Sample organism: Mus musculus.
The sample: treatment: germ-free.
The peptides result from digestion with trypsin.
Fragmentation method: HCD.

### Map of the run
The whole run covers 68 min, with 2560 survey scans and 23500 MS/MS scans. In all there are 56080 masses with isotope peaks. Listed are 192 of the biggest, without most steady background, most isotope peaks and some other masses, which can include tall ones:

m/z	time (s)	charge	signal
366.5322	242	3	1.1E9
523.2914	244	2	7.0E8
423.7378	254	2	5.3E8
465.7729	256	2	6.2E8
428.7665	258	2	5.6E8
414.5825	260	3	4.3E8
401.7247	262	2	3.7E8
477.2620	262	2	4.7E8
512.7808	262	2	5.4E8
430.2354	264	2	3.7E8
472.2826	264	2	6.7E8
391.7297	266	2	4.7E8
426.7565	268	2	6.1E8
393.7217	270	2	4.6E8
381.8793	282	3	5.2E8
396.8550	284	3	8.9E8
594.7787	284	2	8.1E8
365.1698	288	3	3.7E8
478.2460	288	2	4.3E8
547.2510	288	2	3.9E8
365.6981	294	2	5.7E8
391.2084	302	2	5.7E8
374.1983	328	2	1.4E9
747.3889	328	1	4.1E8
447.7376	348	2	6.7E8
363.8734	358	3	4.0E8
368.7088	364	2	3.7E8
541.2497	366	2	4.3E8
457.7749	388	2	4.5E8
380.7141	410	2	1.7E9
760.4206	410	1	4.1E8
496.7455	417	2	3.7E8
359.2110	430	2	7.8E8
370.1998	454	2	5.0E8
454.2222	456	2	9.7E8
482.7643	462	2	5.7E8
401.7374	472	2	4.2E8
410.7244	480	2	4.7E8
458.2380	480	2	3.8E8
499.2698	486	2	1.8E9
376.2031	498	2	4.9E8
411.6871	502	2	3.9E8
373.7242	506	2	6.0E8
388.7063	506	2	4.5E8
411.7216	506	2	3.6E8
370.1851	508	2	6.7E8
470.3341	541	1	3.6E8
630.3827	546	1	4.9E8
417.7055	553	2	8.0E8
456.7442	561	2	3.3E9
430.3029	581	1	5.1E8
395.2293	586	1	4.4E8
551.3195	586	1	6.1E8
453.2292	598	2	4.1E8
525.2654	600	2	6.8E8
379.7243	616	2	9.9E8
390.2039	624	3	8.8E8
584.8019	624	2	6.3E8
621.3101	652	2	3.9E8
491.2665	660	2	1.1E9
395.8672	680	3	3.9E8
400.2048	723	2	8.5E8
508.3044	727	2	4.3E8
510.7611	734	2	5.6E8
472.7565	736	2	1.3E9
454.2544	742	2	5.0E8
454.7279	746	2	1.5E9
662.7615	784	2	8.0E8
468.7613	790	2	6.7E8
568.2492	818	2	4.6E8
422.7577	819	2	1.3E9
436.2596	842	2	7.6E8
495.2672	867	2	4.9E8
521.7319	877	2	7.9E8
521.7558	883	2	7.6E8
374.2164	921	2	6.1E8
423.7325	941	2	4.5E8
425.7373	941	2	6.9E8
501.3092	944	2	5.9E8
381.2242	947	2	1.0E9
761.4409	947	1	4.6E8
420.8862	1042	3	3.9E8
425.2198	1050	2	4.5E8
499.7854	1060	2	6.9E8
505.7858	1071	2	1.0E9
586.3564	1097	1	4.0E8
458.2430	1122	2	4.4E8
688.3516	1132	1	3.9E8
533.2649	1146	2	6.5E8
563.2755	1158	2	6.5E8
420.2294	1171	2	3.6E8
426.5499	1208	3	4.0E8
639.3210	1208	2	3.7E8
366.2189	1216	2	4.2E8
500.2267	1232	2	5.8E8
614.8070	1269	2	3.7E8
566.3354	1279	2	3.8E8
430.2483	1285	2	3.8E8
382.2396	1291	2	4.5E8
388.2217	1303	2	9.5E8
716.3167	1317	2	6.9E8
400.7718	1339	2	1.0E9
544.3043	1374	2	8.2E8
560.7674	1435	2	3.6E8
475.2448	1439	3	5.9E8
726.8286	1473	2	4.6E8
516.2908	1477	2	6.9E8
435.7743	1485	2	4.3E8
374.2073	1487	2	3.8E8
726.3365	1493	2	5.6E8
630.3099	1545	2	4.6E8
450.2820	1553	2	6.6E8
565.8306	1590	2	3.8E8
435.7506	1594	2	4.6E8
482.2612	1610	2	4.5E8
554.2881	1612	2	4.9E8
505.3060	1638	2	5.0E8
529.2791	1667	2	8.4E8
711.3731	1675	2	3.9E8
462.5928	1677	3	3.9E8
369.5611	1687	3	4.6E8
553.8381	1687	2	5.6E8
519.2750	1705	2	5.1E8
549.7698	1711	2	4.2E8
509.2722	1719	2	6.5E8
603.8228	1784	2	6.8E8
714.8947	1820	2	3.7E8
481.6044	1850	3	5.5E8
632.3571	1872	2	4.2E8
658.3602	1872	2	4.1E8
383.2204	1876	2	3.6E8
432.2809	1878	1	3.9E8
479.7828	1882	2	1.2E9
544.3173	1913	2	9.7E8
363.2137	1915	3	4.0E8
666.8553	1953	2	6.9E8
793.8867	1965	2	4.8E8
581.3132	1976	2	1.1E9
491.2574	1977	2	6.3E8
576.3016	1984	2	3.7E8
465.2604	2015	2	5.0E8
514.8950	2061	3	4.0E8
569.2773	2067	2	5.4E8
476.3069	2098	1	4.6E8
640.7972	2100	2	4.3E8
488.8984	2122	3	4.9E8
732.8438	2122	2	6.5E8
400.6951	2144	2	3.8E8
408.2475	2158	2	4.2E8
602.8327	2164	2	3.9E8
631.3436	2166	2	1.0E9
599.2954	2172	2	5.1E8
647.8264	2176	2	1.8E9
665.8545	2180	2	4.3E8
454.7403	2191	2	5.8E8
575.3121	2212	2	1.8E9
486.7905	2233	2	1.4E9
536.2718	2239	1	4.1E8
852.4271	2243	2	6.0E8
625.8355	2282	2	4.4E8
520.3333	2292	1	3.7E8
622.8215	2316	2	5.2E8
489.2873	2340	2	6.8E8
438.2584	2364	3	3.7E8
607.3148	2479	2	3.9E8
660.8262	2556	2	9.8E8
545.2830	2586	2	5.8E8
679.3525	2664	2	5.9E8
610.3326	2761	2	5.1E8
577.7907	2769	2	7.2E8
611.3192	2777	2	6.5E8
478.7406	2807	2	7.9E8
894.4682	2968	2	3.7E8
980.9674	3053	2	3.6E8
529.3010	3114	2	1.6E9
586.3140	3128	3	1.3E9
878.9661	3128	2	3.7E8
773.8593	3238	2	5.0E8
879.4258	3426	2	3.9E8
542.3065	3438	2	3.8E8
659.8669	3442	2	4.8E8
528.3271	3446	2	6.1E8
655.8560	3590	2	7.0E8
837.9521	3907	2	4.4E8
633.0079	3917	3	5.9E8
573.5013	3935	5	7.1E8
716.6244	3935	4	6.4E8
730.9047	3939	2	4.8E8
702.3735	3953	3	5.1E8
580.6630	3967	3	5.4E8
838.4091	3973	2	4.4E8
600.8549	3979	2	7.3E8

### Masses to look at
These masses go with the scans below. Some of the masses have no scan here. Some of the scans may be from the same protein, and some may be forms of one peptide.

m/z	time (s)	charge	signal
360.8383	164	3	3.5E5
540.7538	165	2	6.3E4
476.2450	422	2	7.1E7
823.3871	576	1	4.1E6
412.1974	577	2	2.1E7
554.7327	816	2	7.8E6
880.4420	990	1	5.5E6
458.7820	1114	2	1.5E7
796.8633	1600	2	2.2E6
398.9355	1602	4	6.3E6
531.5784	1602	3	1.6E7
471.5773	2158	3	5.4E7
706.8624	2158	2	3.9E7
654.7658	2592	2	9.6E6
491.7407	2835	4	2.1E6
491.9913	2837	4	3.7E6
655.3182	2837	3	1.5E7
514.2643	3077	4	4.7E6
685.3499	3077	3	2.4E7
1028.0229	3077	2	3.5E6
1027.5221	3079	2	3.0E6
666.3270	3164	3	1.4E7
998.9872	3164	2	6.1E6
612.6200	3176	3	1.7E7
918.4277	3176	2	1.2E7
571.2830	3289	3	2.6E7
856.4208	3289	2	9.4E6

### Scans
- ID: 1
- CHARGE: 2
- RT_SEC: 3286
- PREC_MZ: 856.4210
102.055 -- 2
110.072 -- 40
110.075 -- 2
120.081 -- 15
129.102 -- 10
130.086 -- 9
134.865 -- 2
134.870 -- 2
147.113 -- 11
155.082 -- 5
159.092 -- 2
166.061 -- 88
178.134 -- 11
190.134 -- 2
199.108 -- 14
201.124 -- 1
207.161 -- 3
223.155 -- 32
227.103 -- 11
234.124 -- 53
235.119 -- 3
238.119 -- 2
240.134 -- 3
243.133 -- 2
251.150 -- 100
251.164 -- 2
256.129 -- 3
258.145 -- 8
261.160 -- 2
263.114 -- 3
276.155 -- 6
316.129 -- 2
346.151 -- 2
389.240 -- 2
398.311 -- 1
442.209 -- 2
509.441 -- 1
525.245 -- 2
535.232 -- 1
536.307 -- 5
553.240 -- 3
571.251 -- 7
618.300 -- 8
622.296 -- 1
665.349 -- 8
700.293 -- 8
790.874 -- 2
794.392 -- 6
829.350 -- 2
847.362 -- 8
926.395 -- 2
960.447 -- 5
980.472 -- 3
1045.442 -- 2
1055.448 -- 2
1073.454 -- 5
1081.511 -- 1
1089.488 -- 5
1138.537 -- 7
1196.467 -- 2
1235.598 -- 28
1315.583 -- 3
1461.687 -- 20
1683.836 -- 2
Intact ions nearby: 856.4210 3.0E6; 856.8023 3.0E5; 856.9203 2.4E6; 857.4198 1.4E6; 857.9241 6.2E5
Proposed peptides:
* IHPEPGTWEEFLEK (near certain, 99%)
From: Sulfotransferase 1 family member D1 (Sult1d1, Q3UZZ6)
What each peak is:
- E immonium, 102.055
- H immonium, 110.072
- F immonium, 120.081
- y1-H2O, 129.102
- y1-NH3, 130.086
- y1, 147.113
- internal PG, 155.082
- W immonium, 159.092
- internal PE-CO, 199.108
- a2, 223.155
- internal PE, 227.103
- internal HP, 235.119
- internal PGT-H2O, 238.119
- internal LE, 243.133
- b2, 251.150
- internal PGT, 256.129
- y2-H2O, 258.145
- internal FL, 261.160
- y2, 276.155
- internal WE, 316.129
- y3, 389.240
- internal PGTW, 442.209
- y4, 536.307
- internal PGTWE, 571.251
- y10²⁺, 618.300
- y5, 665.349
- internal PGTWEE, 700.293
- y13-H2O²⁺, 790.874
- y6, 794.392
- y7, 980.472
- y8, 1081.511
- y9, 1138.537
- y10, 1235.598
- y12, 1461.687

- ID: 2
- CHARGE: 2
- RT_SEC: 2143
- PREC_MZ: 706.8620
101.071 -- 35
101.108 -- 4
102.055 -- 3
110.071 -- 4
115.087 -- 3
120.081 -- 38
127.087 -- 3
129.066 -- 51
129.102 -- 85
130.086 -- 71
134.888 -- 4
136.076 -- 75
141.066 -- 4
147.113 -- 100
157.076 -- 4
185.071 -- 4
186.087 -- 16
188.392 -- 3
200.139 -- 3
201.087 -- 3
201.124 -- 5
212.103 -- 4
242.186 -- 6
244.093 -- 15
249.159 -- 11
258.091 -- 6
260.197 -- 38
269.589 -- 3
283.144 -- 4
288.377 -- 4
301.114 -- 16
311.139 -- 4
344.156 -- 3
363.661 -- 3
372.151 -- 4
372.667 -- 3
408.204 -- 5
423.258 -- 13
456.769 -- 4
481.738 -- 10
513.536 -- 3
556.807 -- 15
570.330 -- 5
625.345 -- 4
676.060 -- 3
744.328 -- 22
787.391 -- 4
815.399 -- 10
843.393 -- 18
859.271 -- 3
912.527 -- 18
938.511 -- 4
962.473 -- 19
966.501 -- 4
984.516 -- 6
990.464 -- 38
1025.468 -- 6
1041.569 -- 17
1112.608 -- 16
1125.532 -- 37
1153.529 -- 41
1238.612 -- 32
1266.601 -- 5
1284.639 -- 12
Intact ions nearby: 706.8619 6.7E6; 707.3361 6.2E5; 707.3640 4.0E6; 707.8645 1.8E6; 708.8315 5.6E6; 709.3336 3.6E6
Proposed peptides:
* GAGDAESRVFYLK (near certain, 99%)
From: 14-3-3 protein sigma (Sfn, O70456)
What each peak is:
- a2, 101.071
- K immonium, 101.108
- E immonium, 102.055
- F immonium, 120.081
- b2, 129.066
- y1-H2O, 129.102
- y1-NH3, 130.086
- Y immonium, 136.076
- y1, 147.113
- b3, 186.087
- internal AE, 201.087
- y2-H2O, 242.186
- internal AGD, 244.093
- y2, 260.197
- internal FY-CO, 283.144
- b4, 301.114
- internal FY, 311.139
- a5, 344.156
- b8-H2O²⁺, 363.661
- b5, 372.151
- b8²⁺, 372.667
- y3, 423.258
- y7²⁺, 456.769
- y9²⁺, 556.807
- y4, 570.330
- b8, 744.328
- a9, 815.399
- b9, 843.393
- y7, 912.527
- a10, 962.473
- b10, 990.464
- y8, 1041.569
- y9, 1112.608
- a11, 1125.532
- b11, 1153.529
- a12, 1238.612
- b12, 1266.601

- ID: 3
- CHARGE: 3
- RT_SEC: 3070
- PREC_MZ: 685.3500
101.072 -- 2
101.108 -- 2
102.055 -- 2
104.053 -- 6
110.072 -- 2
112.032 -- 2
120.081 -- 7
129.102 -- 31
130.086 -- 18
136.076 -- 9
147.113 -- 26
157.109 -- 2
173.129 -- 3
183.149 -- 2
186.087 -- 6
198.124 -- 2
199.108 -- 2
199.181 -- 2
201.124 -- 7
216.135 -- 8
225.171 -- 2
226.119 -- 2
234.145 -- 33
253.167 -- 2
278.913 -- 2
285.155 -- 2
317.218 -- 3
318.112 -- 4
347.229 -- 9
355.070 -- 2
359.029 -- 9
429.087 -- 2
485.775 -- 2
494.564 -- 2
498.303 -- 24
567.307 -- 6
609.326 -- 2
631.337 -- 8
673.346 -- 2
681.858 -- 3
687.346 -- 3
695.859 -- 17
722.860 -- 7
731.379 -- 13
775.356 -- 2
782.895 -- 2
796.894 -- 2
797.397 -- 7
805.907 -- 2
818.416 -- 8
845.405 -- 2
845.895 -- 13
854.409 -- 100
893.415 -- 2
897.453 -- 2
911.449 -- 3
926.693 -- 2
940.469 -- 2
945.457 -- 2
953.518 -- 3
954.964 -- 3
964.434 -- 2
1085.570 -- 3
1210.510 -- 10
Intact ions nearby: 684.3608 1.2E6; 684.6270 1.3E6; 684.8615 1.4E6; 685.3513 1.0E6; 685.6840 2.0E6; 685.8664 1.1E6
Proposed peptides:
* RIIDSARSAYQEAMDISK (near certain, 99%)
From: 14-3-3 protein sigma (Sfn, O70456)
What each peak is:
- Q immonium, 101.072
- K immonium, 101.108
- E immonium, 102.055
- M immonium, 104.053
- y1-H2O, 129.102
- y1-NH3, 130.086
- Y immonium, 136.076
- y1, 147.113
- internal IS-CO, 173.129
- internal IS, 201.124
- y2-H2O, 216.135
- y2, 234.145
- b2-NH3, 253.167
- internal AMD, 318.112
- y3, 347.229
- b9²⁺, 485.775
- b4, 498.303
- b10²⁺, 567.307
- b11²⁺, 631.337
- b12-NH3²⁺, 687.346
- b12²⁺, 695.859
- b13-NH3²⁺, 722.860
- b13²⁺, 731.379
- b14²⁺, 796.894
- b15-H2O²⁺, 845.405
- b15-NH3²⁺, 845.895
- b15²⁺, 854.409
- y17-H2O²⁺, 940.469
- b17-H2O²⁺, 945.457
- b9-NH3, 953.518

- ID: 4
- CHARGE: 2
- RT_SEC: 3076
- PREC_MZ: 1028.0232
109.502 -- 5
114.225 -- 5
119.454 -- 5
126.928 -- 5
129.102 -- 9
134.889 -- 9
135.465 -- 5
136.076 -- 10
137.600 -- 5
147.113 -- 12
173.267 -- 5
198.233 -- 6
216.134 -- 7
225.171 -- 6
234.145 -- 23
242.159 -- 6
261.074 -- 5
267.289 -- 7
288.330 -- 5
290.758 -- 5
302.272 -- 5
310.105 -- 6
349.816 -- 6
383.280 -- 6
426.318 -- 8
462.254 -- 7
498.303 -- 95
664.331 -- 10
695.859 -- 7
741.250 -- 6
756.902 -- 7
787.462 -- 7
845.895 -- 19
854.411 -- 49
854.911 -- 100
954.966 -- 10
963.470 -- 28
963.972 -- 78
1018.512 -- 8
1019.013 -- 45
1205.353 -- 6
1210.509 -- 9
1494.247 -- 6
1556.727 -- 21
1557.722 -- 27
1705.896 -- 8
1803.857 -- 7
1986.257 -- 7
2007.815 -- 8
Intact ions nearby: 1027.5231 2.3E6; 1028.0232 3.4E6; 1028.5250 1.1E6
Proposed peptides:
* RIIDSARSAYQEAMDISK selected as M+1 (very likely, 90%)
From: 14-3-3 protein sigma (Sfn, O70456)
What each peak is:
- y1-H2O, 129.102
- Y immonium, 136.076
- y1, 147.113
- y2-H2O, 216.134
- y2, 234.145
- b3, 383.280
- y4, 462.254
- b4, 498.303
- y6, 664.331
- b12²⁺, 695.859
- b15-NH3²⁺, 845.895
- b15²⁺, 854.411
- b15²⁺ M+1, 854.911
- precursor-H2O²⁺, 1018.512
- precursor-NH3²⁺, 1019.013
- y14, 1556.727
- y14 M+1, 1557.722
- b16-NH3, 1803.857

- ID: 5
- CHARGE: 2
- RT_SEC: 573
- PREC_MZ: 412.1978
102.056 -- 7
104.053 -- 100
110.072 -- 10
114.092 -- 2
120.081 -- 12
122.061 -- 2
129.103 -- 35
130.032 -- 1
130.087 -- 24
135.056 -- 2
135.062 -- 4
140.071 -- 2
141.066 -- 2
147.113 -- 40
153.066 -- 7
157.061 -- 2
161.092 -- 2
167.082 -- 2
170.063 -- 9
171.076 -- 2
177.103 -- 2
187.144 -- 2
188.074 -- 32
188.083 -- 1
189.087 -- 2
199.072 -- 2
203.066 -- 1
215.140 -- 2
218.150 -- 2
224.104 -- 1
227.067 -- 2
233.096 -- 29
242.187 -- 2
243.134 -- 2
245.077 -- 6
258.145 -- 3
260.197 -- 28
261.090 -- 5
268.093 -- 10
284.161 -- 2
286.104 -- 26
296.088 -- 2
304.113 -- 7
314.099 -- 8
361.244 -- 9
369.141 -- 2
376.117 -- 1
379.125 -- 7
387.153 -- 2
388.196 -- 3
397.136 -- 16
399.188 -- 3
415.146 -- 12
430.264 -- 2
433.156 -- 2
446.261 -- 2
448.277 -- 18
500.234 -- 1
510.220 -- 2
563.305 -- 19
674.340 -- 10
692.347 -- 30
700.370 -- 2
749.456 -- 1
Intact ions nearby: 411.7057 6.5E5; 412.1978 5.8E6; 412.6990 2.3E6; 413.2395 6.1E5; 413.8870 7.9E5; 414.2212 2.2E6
Proposed peptides:
* MEDSTLK (near certain, 99%)
From: Sulfotransferase 1 family member D1 (Sult1d1, Q3UZZ6)
What each peak is:
- E immonium, 102.056
- M immonium, 104.053
- y1-H2O, 129.103
- y1-NH3, 130.087
- y1, 147.113
- internal ST-CO, 161.092
- internal ST-H2O, 171.076
- internal TL-CO, 187.144
- internal ST, 189.087
- internal DS, 203.066
- internal TL, 215.140
- internal ED-H2O, 227.067
- a2, 233.096
- y2-H2O, 242.187
- internal ED, 245.077
- y2, 260.197
- b2, 261.090
- internal DST-H2O, 286.104
- internal DST, 304.113
- y3, 361.244
- b3, 376.117
- y4-H2O, 430.264
- internal EDST, 433.156
- y4, 448.277
- y5, 563.305
- y6-H2O, 674.340
- y6, 692.347

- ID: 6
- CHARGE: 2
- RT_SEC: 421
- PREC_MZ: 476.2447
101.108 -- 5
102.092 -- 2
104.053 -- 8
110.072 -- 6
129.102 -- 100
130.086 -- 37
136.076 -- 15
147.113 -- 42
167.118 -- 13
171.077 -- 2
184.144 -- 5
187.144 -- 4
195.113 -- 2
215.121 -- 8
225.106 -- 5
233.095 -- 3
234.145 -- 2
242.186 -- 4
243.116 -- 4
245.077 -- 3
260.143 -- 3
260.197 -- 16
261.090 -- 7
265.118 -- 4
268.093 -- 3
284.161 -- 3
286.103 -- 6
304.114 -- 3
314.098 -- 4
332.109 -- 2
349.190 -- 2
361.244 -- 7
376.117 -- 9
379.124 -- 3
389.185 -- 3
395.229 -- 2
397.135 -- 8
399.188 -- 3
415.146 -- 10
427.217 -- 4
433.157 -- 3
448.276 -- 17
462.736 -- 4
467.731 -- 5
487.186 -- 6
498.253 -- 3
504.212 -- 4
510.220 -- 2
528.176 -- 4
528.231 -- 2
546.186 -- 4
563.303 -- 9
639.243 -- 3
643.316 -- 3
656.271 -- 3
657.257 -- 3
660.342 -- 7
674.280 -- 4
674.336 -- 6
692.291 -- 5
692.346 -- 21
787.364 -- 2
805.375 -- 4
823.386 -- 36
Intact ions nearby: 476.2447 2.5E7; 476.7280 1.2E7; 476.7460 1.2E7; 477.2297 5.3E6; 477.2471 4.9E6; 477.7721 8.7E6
Relative to scan 5, the neutral mass is about 128.09 Da heavier. The peaks in common include that scan's y1, y2, y3, y4, y5 and y6. Shifted by that mass: scan 5's b2 to 389.185 (b3 here), b3 to 504.212 (b4 here).
Proposed peptides:
* KMEDSTLK (near certain, 99%)
From: Sulfotransferase 1 family member D1 (Sult1d1, Q3UZZ6)
What each peak is:
- a1, 101.108
- M immonium, 104.053
- y1-H2O, 129.102
- y1-NH3, 130.086
- y1, 147.113
- internal ME-CO, 233.095
- y2-H2O, 242.186
- b2-NH3, 243.116
- internal ED, 245.077
- b2, 260.143
- y2, 260.197
- internal ME, 261.090
- internal DST-H2O, 286.103
- internal DST, 304.114
- internal EDS-H2O, 314.098
- internal EDS, 332.109
- y3, 361.244
- internal MED, 376.117
- b3, 389.185
- internal EDST, 433.157
- y4, 448.276
- precursor-NH3²⁺, 467.731
- b4-NH3, 487.186
- b4, 504.212
- y5, 563.303
- b6-H2O, 674.280
- y6-H2O, 674.336
- b6, 692.291
- y6, 692.346
- b7-H2O, 787.364
- b7, 805.375
- y7, 823.386

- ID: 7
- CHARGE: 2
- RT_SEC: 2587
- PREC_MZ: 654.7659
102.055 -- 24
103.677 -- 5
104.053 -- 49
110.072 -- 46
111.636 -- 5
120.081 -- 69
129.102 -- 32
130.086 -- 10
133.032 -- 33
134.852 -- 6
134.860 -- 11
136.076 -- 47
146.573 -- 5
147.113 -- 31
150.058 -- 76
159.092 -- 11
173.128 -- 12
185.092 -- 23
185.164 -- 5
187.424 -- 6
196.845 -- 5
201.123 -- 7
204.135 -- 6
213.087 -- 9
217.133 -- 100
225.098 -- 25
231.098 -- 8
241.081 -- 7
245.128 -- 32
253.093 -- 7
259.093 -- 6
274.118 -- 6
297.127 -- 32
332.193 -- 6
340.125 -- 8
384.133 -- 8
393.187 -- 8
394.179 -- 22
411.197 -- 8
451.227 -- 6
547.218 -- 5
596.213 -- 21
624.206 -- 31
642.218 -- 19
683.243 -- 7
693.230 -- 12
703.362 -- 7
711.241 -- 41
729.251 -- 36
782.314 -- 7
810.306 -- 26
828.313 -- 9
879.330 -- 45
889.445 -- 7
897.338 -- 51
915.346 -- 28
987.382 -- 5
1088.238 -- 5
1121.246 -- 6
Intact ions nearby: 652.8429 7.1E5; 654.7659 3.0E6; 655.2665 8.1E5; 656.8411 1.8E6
Proposed peptides:
* EEMDHSVSPFM (near certain, 99%)
From: Sulfotransferase 1 family member D1 (Sult1d1, Q3UZZ6)
What each peak is:
- a1, 102.055
- M immonium, 104.053
- H immonium, 110.072
- F immonium, 120.081
- y1, 150.058
- internal SP, 185.092
- internal PF-CO, 217.133
- internal HS, 225.098
- a2, 231.098
- b2-H2O, 241.081
- internal PF, 245.128
- internal DH, 253.093
- b2, 259.093
- y2, 297.127
- internal DHS, 340.125
- internal MDH, 384.133
- y3, 394.179
- internal HSVS, 411.197
- b5-H2O, 624.206
- b5, 642.218
- b6-H2O, 711.241
- b6, 729.251
- b7-H2O, 810.306
- b7, 828.313
- b8-H2O, 897.338
- b8, 915.346

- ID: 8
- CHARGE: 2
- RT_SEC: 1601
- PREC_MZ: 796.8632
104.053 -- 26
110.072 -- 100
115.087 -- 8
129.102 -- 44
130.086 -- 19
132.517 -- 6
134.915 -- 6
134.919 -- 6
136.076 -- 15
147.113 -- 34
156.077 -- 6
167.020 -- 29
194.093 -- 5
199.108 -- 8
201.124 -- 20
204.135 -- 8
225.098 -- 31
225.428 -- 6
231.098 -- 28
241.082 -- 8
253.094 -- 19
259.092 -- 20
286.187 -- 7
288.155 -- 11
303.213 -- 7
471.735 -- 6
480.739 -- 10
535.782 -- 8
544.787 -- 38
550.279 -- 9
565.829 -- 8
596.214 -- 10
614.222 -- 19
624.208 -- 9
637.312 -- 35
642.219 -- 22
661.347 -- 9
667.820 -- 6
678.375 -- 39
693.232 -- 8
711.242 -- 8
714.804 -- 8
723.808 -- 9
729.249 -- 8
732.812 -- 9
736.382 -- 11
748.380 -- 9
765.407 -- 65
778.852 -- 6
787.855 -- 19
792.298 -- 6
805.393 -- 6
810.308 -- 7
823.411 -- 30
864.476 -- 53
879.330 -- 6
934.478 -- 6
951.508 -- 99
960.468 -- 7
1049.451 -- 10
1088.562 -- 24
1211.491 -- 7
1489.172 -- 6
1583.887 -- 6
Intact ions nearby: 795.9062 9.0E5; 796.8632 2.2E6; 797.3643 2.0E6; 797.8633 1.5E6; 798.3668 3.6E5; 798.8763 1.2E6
Relative to scan 7, the neutral mass is about 284.19 Da heavier. The peaks in common include scan 7's b2, b5 and b6. Moved by the same mass: scan 7's y3 to 678.375 (y5 here).
Proposed peptides:
* EEMDHSVSPFMRK (near certain, 99%)
From: Sulfotransferase 1 family member D1 (Sult1d1, Q3UZZ6)
What each peak is:
- M immonium, 104.053
- H immonium, 110.072
- y1-H2O, 129.102
- y1-NH3, 130.086
- y1, 147.113
- internal HS, 225.098
- a2, 231.098
- b2-H2O, 241.082
- internal DH, 253.094
- b2, 259.092
- y2-NH3, 286.187
- y2, 303.213
- y9-H2O²⁺, 535.782
- y9²⁺, 544.787
- a5, 614.222
- b5-H2O, 624.208
- b5, 642.219
- y5-NH3, 661.347
- y11²⁺, 667.820
- y5, 678.375
- b6-H2O, 711.242
- b12-H2O²⁺, 714.804
- b12²⁺, 723.808
- b6, 729.249
- y6-NH3, 748.380
- y6, 765.407
- precursor-H2O²⁺, 787.855
- b7-H2O, 810.308
- y7, 864.476
- y8-NH3, 934.478
- y8, 951.508
- y9, 1088.562

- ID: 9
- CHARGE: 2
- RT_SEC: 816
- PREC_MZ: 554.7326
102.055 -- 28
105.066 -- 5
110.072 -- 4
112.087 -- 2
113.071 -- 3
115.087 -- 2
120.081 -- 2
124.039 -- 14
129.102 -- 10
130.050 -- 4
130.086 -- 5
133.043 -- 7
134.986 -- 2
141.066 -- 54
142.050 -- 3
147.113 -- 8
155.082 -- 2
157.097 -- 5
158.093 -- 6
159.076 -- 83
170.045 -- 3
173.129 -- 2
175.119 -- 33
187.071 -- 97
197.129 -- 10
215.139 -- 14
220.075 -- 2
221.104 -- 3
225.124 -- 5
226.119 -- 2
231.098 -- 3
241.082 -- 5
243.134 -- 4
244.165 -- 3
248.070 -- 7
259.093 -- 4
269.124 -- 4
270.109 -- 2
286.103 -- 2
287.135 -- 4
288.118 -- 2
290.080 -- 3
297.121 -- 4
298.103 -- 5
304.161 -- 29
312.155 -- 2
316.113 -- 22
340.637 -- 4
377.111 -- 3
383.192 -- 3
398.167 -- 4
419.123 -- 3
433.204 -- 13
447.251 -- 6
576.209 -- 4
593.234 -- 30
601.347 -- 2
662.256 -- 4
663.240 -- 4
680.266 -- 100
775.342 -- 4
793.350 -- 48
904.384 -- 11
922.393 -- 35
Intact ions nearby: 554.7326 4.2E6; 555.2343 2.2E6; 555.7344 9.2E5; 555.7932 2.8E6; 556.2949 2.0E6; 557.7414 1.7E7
Proposed peptides:
* GEELSC(cam)EER (near certain, 99%)
From: 14-3-3 protein sigma (Sfn, O70456)
What each peak is:
- E immonium, 102.055
- R-NH3 immonium, 112.087
- C(cam) immonium, 133.043
- y1-NH3, 158.093
- a2, 159.076
- y1, 175.119
- b2, 187.071
- internal EL-CO, 215.139
- internal SC(cam)-CO, 220.075
- internal EL-H2O, 225.124
- internal EE-CO, 231.098
- internal EE-H2O, 241.082
- internal EL, 243.134
- internal SC(cam), 248.070
- internal EE, 259.093
- y2-NH3, 287.135
- a3, 288.118
- internal C(cam)E, 290.080
- y4²⁺, 297.121
- b3-H2O, 298.103
- y2, 304.161
- b3, 316.113
- y5²⁺, 340.637
- internal SC(cam)E, 377.111
- internal C(cam)EE, 419.123
- y3, 433.204
- y4-NH3, 576.209
- y4, 593.234
- y5-H2O, 662.256
- y5-NH3, 663.240
- y5, 680.266
- y6-H2O, 775.342
- y6, 793.350
- y7-H2O, 904.384
- y7, 922.393

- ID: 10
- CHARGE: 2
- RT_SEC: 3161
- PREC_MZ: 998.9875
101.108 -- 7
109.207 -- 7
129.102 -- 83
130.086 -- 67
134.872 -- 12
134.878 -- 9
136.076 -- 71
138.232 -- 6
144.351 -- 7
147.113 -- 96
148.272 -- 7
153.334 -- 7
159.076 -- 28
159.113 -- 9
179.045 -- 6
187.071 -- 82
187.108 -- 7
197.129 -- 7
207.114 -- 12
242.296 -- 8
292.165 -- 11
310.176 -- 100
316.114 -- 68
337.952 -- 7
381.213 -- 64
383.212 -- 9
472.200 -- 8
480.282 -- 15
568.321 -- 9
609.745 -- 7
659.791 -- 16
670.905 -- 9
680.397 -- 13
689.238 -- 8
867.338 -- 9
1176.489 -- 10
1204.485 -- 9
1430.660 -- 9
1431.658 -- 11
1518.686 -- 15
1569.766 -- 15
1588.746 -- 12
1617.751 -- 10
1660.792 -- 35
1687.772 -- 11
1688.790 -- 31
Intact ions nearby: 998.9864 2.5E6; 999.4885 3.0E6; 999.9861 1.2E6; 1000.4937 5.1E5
Proposed peptides:
* GEELSC(cam)EERNLLSVAYK (near certain, 99%)
From: 14-3-3 protein sigma (Sfn, O70456)
What each peak is:
- K immonium, 101.108
- y1-H2O, 129.102
- y1-NH3, 130.086
- Y immonium, 136.076
- y1, 147.113
- a2, 159.076
- internal SV-CO, 159.113
- b2, 187.071
- internal SV, 187.108
- y2-H2O, 292.165
- y2, 310.176
- b3, 316.114
- y3, 381.213
- y4, 480.282
- y6, 680.397
- a10, 1176.489
- b10, 1204.485
- b12, 1430.660
- b12 M+1, 1431.658

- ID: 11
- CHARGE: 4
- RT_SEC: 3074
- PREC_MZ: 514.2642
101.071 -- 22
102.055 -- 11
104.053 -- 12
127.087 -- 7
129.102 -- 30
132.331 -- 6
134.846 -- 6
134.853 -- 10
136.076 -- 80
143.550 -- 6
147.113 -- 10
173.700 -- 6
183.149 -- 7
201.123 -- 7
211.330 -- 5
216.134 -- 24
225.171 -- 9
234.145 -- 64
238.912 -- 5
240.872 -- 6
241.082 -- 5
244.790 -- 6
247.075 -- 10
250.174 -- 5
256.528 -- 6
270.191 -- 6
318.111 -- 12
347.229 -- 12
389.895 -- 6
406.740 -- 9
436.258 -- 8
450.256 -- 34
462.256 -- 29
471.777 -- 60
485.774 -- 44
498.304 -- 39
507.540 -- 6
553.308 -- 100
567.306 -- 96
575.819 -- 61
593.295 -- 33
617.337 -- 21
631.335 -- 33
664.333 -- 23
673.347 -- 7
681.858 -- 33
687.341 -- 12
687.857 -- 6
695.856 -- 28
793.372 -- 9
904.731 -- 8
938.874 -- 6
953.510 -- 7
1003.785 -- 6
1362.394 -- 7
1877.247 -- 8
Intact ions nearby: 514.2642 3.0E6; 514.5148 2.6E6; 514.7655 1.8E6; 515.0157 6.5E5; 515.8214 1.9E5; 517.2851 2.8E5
The same neutral mass as scan 3, in a different charge state and at about the same time. Recurring here: that scan's b4, b9²⁺, b10²⁺, b11²⁺, b12²⁺, y1, y2 and y3.
Proposed peptides:
* RIIDSARSAYQEAMDISK (near certain, 99%)
From: 14-3-3 protein sigma (Sfn, O70456)
What each peak is:
- Q immonium, 101.071
- E immonium, 102.055
- M immonium, 104.053
- b2-NH3²⁺, 127.087
- y1-H2O, 129.102
- Y immonium, 136.076
- y1, 147.113
- internal IS, 201.123
- y2-H2O, 216.134
- y2, 234.145
- internal MD, 247.075
- b2, 270.191
- internal AMD, 318.111
- y3, 347.229
- b7²⁺, 406.740
- b8²⁺, 450.256
- y4, 462.256
- b9²⁺, 485.774
- b4, 498.304
- b10²⁺, 567.306
- y5, 593.295
- b11²⁺, 631.335
- y6, 664.333
- b12-NH3²⁺, 687.341
- b12²⁺, 695.856
- y7, 793.372
- b9-NH3, 953.510

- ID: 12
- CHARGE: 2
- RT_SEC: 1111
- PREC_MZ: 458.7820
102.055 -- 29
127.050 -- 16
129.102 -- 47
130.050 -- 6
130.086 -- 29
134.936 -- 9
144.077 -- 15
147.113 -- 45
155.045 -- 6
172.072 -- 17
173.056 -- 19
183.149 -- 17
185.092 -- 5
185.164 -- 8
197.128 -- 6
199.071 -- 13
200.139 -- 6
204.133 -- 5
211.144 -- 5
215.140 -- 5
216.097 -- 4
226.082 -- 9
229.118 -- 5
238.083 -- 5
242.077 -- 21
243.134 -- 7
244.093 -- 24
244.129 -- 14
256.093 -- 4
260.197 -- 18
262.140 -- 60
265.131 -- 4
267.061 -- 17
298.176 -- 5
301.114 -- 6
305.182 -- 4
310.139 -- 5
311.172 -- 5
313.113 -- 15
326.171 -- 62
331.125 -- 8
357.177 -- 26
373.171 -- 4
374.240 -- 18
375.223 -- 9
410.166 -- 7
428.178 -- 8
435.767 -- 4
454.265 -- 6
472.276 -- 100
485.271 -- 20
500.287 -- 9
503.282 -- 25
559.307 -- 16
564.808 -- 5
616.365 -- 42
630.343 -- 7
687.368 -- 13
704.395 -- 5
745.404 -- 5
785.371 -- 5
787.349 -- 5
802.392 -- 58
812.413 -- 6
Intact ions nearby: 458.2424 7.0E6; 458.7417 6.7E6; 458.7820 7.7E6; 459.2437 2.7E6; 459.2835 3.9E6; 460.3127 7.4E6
Proposed peptides: no confident match
Seems to contain ions of: IDGASPLDK [z=2] - y1 147.113, b2 229.118, y2 262.140, b4 357.177, y3 375.223, y4 472.276, y5 559.307, y6 630.343, y7 687.368, y8 802.392

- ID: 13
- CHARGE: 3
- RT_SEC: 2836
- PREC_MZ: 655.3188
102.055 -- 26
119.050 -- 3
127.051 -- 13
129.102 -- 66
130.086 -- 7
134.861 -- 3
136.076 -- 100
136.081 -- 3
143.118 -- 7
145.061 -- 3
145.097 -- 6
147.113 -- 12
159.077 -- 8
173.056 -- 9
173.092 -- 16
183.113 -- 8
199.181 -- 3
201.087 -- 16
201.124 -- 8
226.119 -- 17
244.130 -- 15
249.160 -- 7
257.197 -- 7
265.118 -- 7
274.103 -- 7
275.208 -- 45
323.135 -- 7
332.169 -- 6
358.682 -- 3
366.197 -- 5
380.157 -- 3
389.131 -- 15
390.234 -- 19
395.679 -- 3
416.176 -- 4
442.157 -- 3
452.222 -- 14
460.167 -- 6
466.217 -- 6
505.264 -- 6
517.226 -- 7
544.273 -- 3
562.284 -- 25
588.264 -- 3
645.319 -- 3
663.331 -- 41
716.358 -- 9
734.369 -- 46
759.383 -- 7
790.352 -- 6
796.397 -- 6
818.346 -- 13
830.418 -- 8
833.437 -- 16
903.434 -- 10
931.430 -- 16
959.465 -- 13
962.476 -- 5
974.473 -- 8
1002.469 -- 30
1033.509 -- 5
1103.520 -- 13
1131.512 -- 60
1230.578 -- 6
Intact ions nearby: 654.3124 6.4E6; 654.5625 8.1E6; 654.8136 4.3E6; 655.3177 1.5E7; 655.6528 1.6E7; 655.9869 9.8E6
Proposed peptides:
* GDYYRYLAEVATGDDKK (near certain, 99%)
From: 14-3-3 protein sigma (Sfn, O70456)
What each peak is:
- E immonium, 102.055
- y1-H2O, 129.102
- y1-NH3, 130.086
- Y immonium, 136.076
- a2, 145.061
- internal AT-CO, 145.097
- y1, 147.113
- internal TG, 159.077
- b2, 173.056
- internal AT, 173.092
- internal AE, 201.087
- y4-H2O²⁺, 244.130
- y2-H2O, 257.197
- internal TGD, 274.103
- y2, 275.208
- y6²⁺, 332.169
- y7-H2O²⁺, 358.682
- internal TGDD, 389.131
- y3, 390.234
- internal GDDK, 416.176
- b7²⁺, 466.217
- y4, 505.264
- y5-H2O, 544.273
- y5, 562.284
- y6-H2O, 645.319
- y6, 663.331
- y7-H2O, 716.358
- y7, 734.369
- a6, 790.352
- b6, 818.346
- y8, 833.437
- a7, 903.434
- b7, 931.430
- y9, 962.476
- a8, 974.473
- b8, 1002.469
- y10, 1033.509
- a9, 1103.520
- b9, 1131.512
- b10, 1230.578

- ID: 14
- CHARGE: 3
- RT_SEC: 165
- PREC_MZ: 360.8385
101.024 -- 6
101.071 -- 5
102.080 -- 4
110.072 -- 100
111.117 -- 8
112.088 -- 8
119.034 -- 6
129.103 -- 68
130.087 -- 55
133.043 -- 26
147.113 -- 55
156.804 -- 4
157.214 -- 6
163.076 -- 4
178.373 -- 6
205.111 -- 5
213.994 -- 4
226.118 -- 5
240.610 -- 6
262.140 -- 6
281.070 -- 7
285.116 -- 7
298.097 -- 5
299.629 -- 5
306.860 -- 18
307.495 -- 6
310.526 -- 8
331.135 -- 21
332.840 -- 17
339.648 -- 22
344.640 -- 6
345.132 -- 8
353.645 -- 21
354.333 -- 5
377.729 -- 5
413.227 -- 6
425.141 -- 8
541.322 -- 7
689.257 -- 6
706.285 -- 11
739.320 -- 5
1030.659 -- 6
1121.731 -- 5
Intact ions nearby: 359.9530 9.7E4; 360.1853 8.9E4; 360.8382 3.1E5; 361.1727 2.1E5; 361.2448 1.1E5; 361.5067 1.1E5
Proposed peptides:
* C(cam)HRDHLDK (near certain, 99%)
From: Rho-associated protein kinase 1 (Rock1, P70335)
What each peak is:
- H immonium, 110.072
- R-NH3 immonium, 112.088
- y1-H2O, 129.103
- y1-NH3, 130.087
- a1, 133.043
- y1, 147.113
- y2, 262.140
- b4²⁺, 285.116
- b2, 298.097
- y7³⁺, 307.495
- b5-H2O²⁺, 344.640
- b5-NH3²⁺, 345.132
- b5²⁺, 353.645
- b5-NH3, 689.257
- b5, 706.285

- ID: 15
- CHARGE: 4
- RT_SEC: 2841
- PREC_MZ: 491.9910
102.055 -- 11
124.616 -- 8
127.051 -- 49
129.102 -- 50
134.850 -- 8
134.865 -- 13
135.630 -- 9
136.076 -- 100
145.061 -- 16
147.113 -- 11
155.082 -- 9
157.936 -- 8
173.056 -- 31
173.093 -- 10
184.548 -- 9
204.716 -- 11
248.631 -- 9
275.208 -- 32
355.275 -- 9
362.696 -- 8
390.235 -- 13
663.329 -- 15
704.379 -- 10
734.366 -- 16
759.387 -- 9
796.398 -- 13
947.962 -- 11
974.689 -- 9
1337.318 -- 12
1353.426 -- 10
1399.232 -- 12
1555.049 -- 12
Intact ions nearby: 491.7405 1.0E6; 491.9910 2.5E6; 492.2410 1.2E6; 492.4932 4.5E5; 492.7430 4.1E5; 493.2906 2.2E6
Proposed peptides:
* GDYYRYLAEVATGDDKK selected as M+1 (very likely, 90%)
From: 14-3-3 protein sigma (Sfn, O70456)
What each peak is:
- E immonium, 102.055
- y1-H2O, 129.102
- Y immonium, 136.076
- a2, 145.061
- y1, 147.113
- internal AT-H2O, 155.082
- b2, 173.056
- internal AT, 173.093
- y2, 275.208
- y3, 390.235
- y6, 663.329
- y7, 734.366

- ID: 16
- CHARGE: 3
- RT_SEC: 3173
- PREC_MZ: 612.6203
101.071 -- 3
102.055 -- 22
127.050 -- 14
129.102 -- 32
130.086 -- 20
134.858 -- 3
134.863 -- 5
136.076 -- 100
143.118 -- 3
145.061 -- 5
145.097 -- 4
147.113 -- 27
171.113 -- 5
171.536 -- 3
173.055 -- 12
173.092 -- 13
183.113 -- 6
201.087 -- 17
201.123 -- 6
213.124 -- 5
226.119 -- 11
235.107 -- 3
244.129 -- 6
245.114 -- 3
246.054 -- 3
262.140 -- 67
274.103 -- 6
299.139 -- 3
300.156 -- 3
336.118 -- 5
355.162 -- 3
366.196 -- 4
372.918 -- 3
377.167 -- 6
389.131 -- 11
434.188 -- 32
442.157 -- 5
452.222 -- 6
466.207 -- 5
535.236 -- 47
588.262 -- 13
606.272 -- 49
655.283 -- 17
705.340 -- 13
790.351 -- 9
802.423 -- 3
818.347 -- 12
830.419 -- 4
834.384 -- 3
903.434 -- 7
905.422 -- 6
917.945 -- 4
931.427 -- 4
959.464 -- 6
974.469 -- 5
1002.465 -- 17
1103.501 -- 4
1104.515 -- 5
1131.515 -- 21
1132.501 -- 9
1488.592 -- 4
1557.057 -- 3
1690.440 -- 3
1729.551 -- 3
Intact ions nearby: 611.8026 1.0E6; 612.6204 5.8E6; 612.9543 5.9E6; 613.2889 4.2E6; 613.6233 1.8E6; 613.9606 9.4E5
Compared with scan 13, the neutral mass is about 128.10 Da lighter. The peaks in common include that scan's b2, b6, b7, b8, b9 and y1. Shifted by that mass: that scan's y3 to 262.140 (y2 here), y4 to 377.167 (y3 here), y5 to 434.188 (y4 here), y6 to 535.236 (y5 here), y7 to 606.272 (y6 here).
Proposed peptides:
* GDYYRYLAEVATGDDK (near certain, 99%)
From: 14-3-3 protein sigma (Sfn, O70456)
What each peak is:
- E immonium, 102.055
- y1-H2O, 129.102
- y1-NH3, 130.086
- Y immonium, 136.076
- internal VA-CO, 143.118
- a2, 145.061
- internal AT-CO, 145.097
- y1, 147.113
- internal VA, 171.113
- b2, 173.055
- internal AT, 173.092
- internal AE, 201.087
- y2-H2O, 244.129
- y2-NH3, 245.114
- y2, 262.140
- internal TGD, 274.103
- internal AEV, 300.156
- b3, 336.118
- y3, 377.167
- internal TGDD, 389.131
- y4, 434.188
- internal DYY, 442.157
- y5, 535.236
- y6-H2O, 588.262
- y6, 606.272
- b5, 655.283
- y7, 705.340
- a6, 790.351
- b6, 818.347
- y8, 834.384
- a7, 903.434
- y9, 905.422
- b7, 931.427
- a8, 974.469
- b8, 1002.465
- b9, 1131.515

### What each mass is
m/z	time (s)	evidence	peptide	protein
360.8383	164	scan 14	C(cam)HRDHLDK	Rock1
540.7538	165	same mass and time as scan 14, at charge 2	C(cam)HRDHLDK	Rock1
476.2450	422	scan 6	KMEDSTLK	Sult1d1
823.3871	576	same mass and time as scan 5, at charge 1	MEDSTLK	Sult1d1
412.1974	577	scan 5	MEDSTLK	Sult1d1
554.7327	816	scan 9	GEELSC(cam)EER	Sfn
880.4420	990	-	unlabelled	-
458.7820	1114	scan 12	unlabelled	-
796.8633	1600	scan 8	EEMDHSVSPFMRK	Sult1d1
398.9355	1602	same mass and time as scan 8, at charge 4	EEMDHSVSPFMRK	Sult1d1
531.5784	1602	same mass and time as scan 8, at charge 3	EEMDHSVSPFMRK	Sult1d1
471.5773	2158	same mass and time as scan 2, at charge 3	GAGDAESRVFYLK	Sfn
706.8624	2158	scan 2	GAGDAESRVFYLK	Sfn
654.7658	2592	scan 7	EEMDHSVSPFM	Sult1d1
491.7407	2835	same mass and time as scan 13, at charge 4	GDYYRYLAEVATGDDKK	Sfn
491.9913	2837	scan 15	GDYYRYLAEVATGDDKK selected as M+1	Sfn
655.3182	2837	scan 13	GDYYRYLAEVATGDDKK	Sfn
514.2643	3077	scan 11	RIIDSARSAYQEAMDISK	Sfn
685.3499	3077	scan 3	RIIDSARSAYQEAMDISK	Sfn
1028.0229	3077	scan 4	RIIDSARSAYQEAMDISK selected as M+1	Sfn
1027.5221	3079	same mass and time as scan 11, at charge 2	RIIDSARSAYQEAMDISK	Sfn
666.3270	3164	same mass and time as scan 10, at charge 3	GEELSC(cam)EERNLLSVAYK	Sfn
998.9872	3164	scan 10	GEELSC(cam)EERNLLSVAYK	Sfn
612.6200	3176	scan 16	GDYYRYLAEVATGDDK	Sfn
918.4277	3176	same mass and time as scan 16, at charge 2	GDYYRYLAEVATGDDK	Sfn
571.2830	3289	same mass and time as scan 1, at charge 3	IHPEPGTWEEFLEK	Sult1d1
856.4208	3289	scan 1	IHPEPGTWEEFLEK	Sult1d1

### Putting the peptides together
- Scans 1, 5, 6, 7 and 8: 5 peptides of Sulfotransferase 1 family member D1 (Sult1d1, Q3UZZ6). These scans cover residues 148-161, 246-258 and 283-290 of its 295 residues.
- Scans 2, 3, 4, 9, 10, 11, 13, 15 and 16: 6 peptides of 14-3-3 protein sigma (Sfn, O70456). These scans cover residues 33-49, 110-122 and 125-159 of its 248 residues.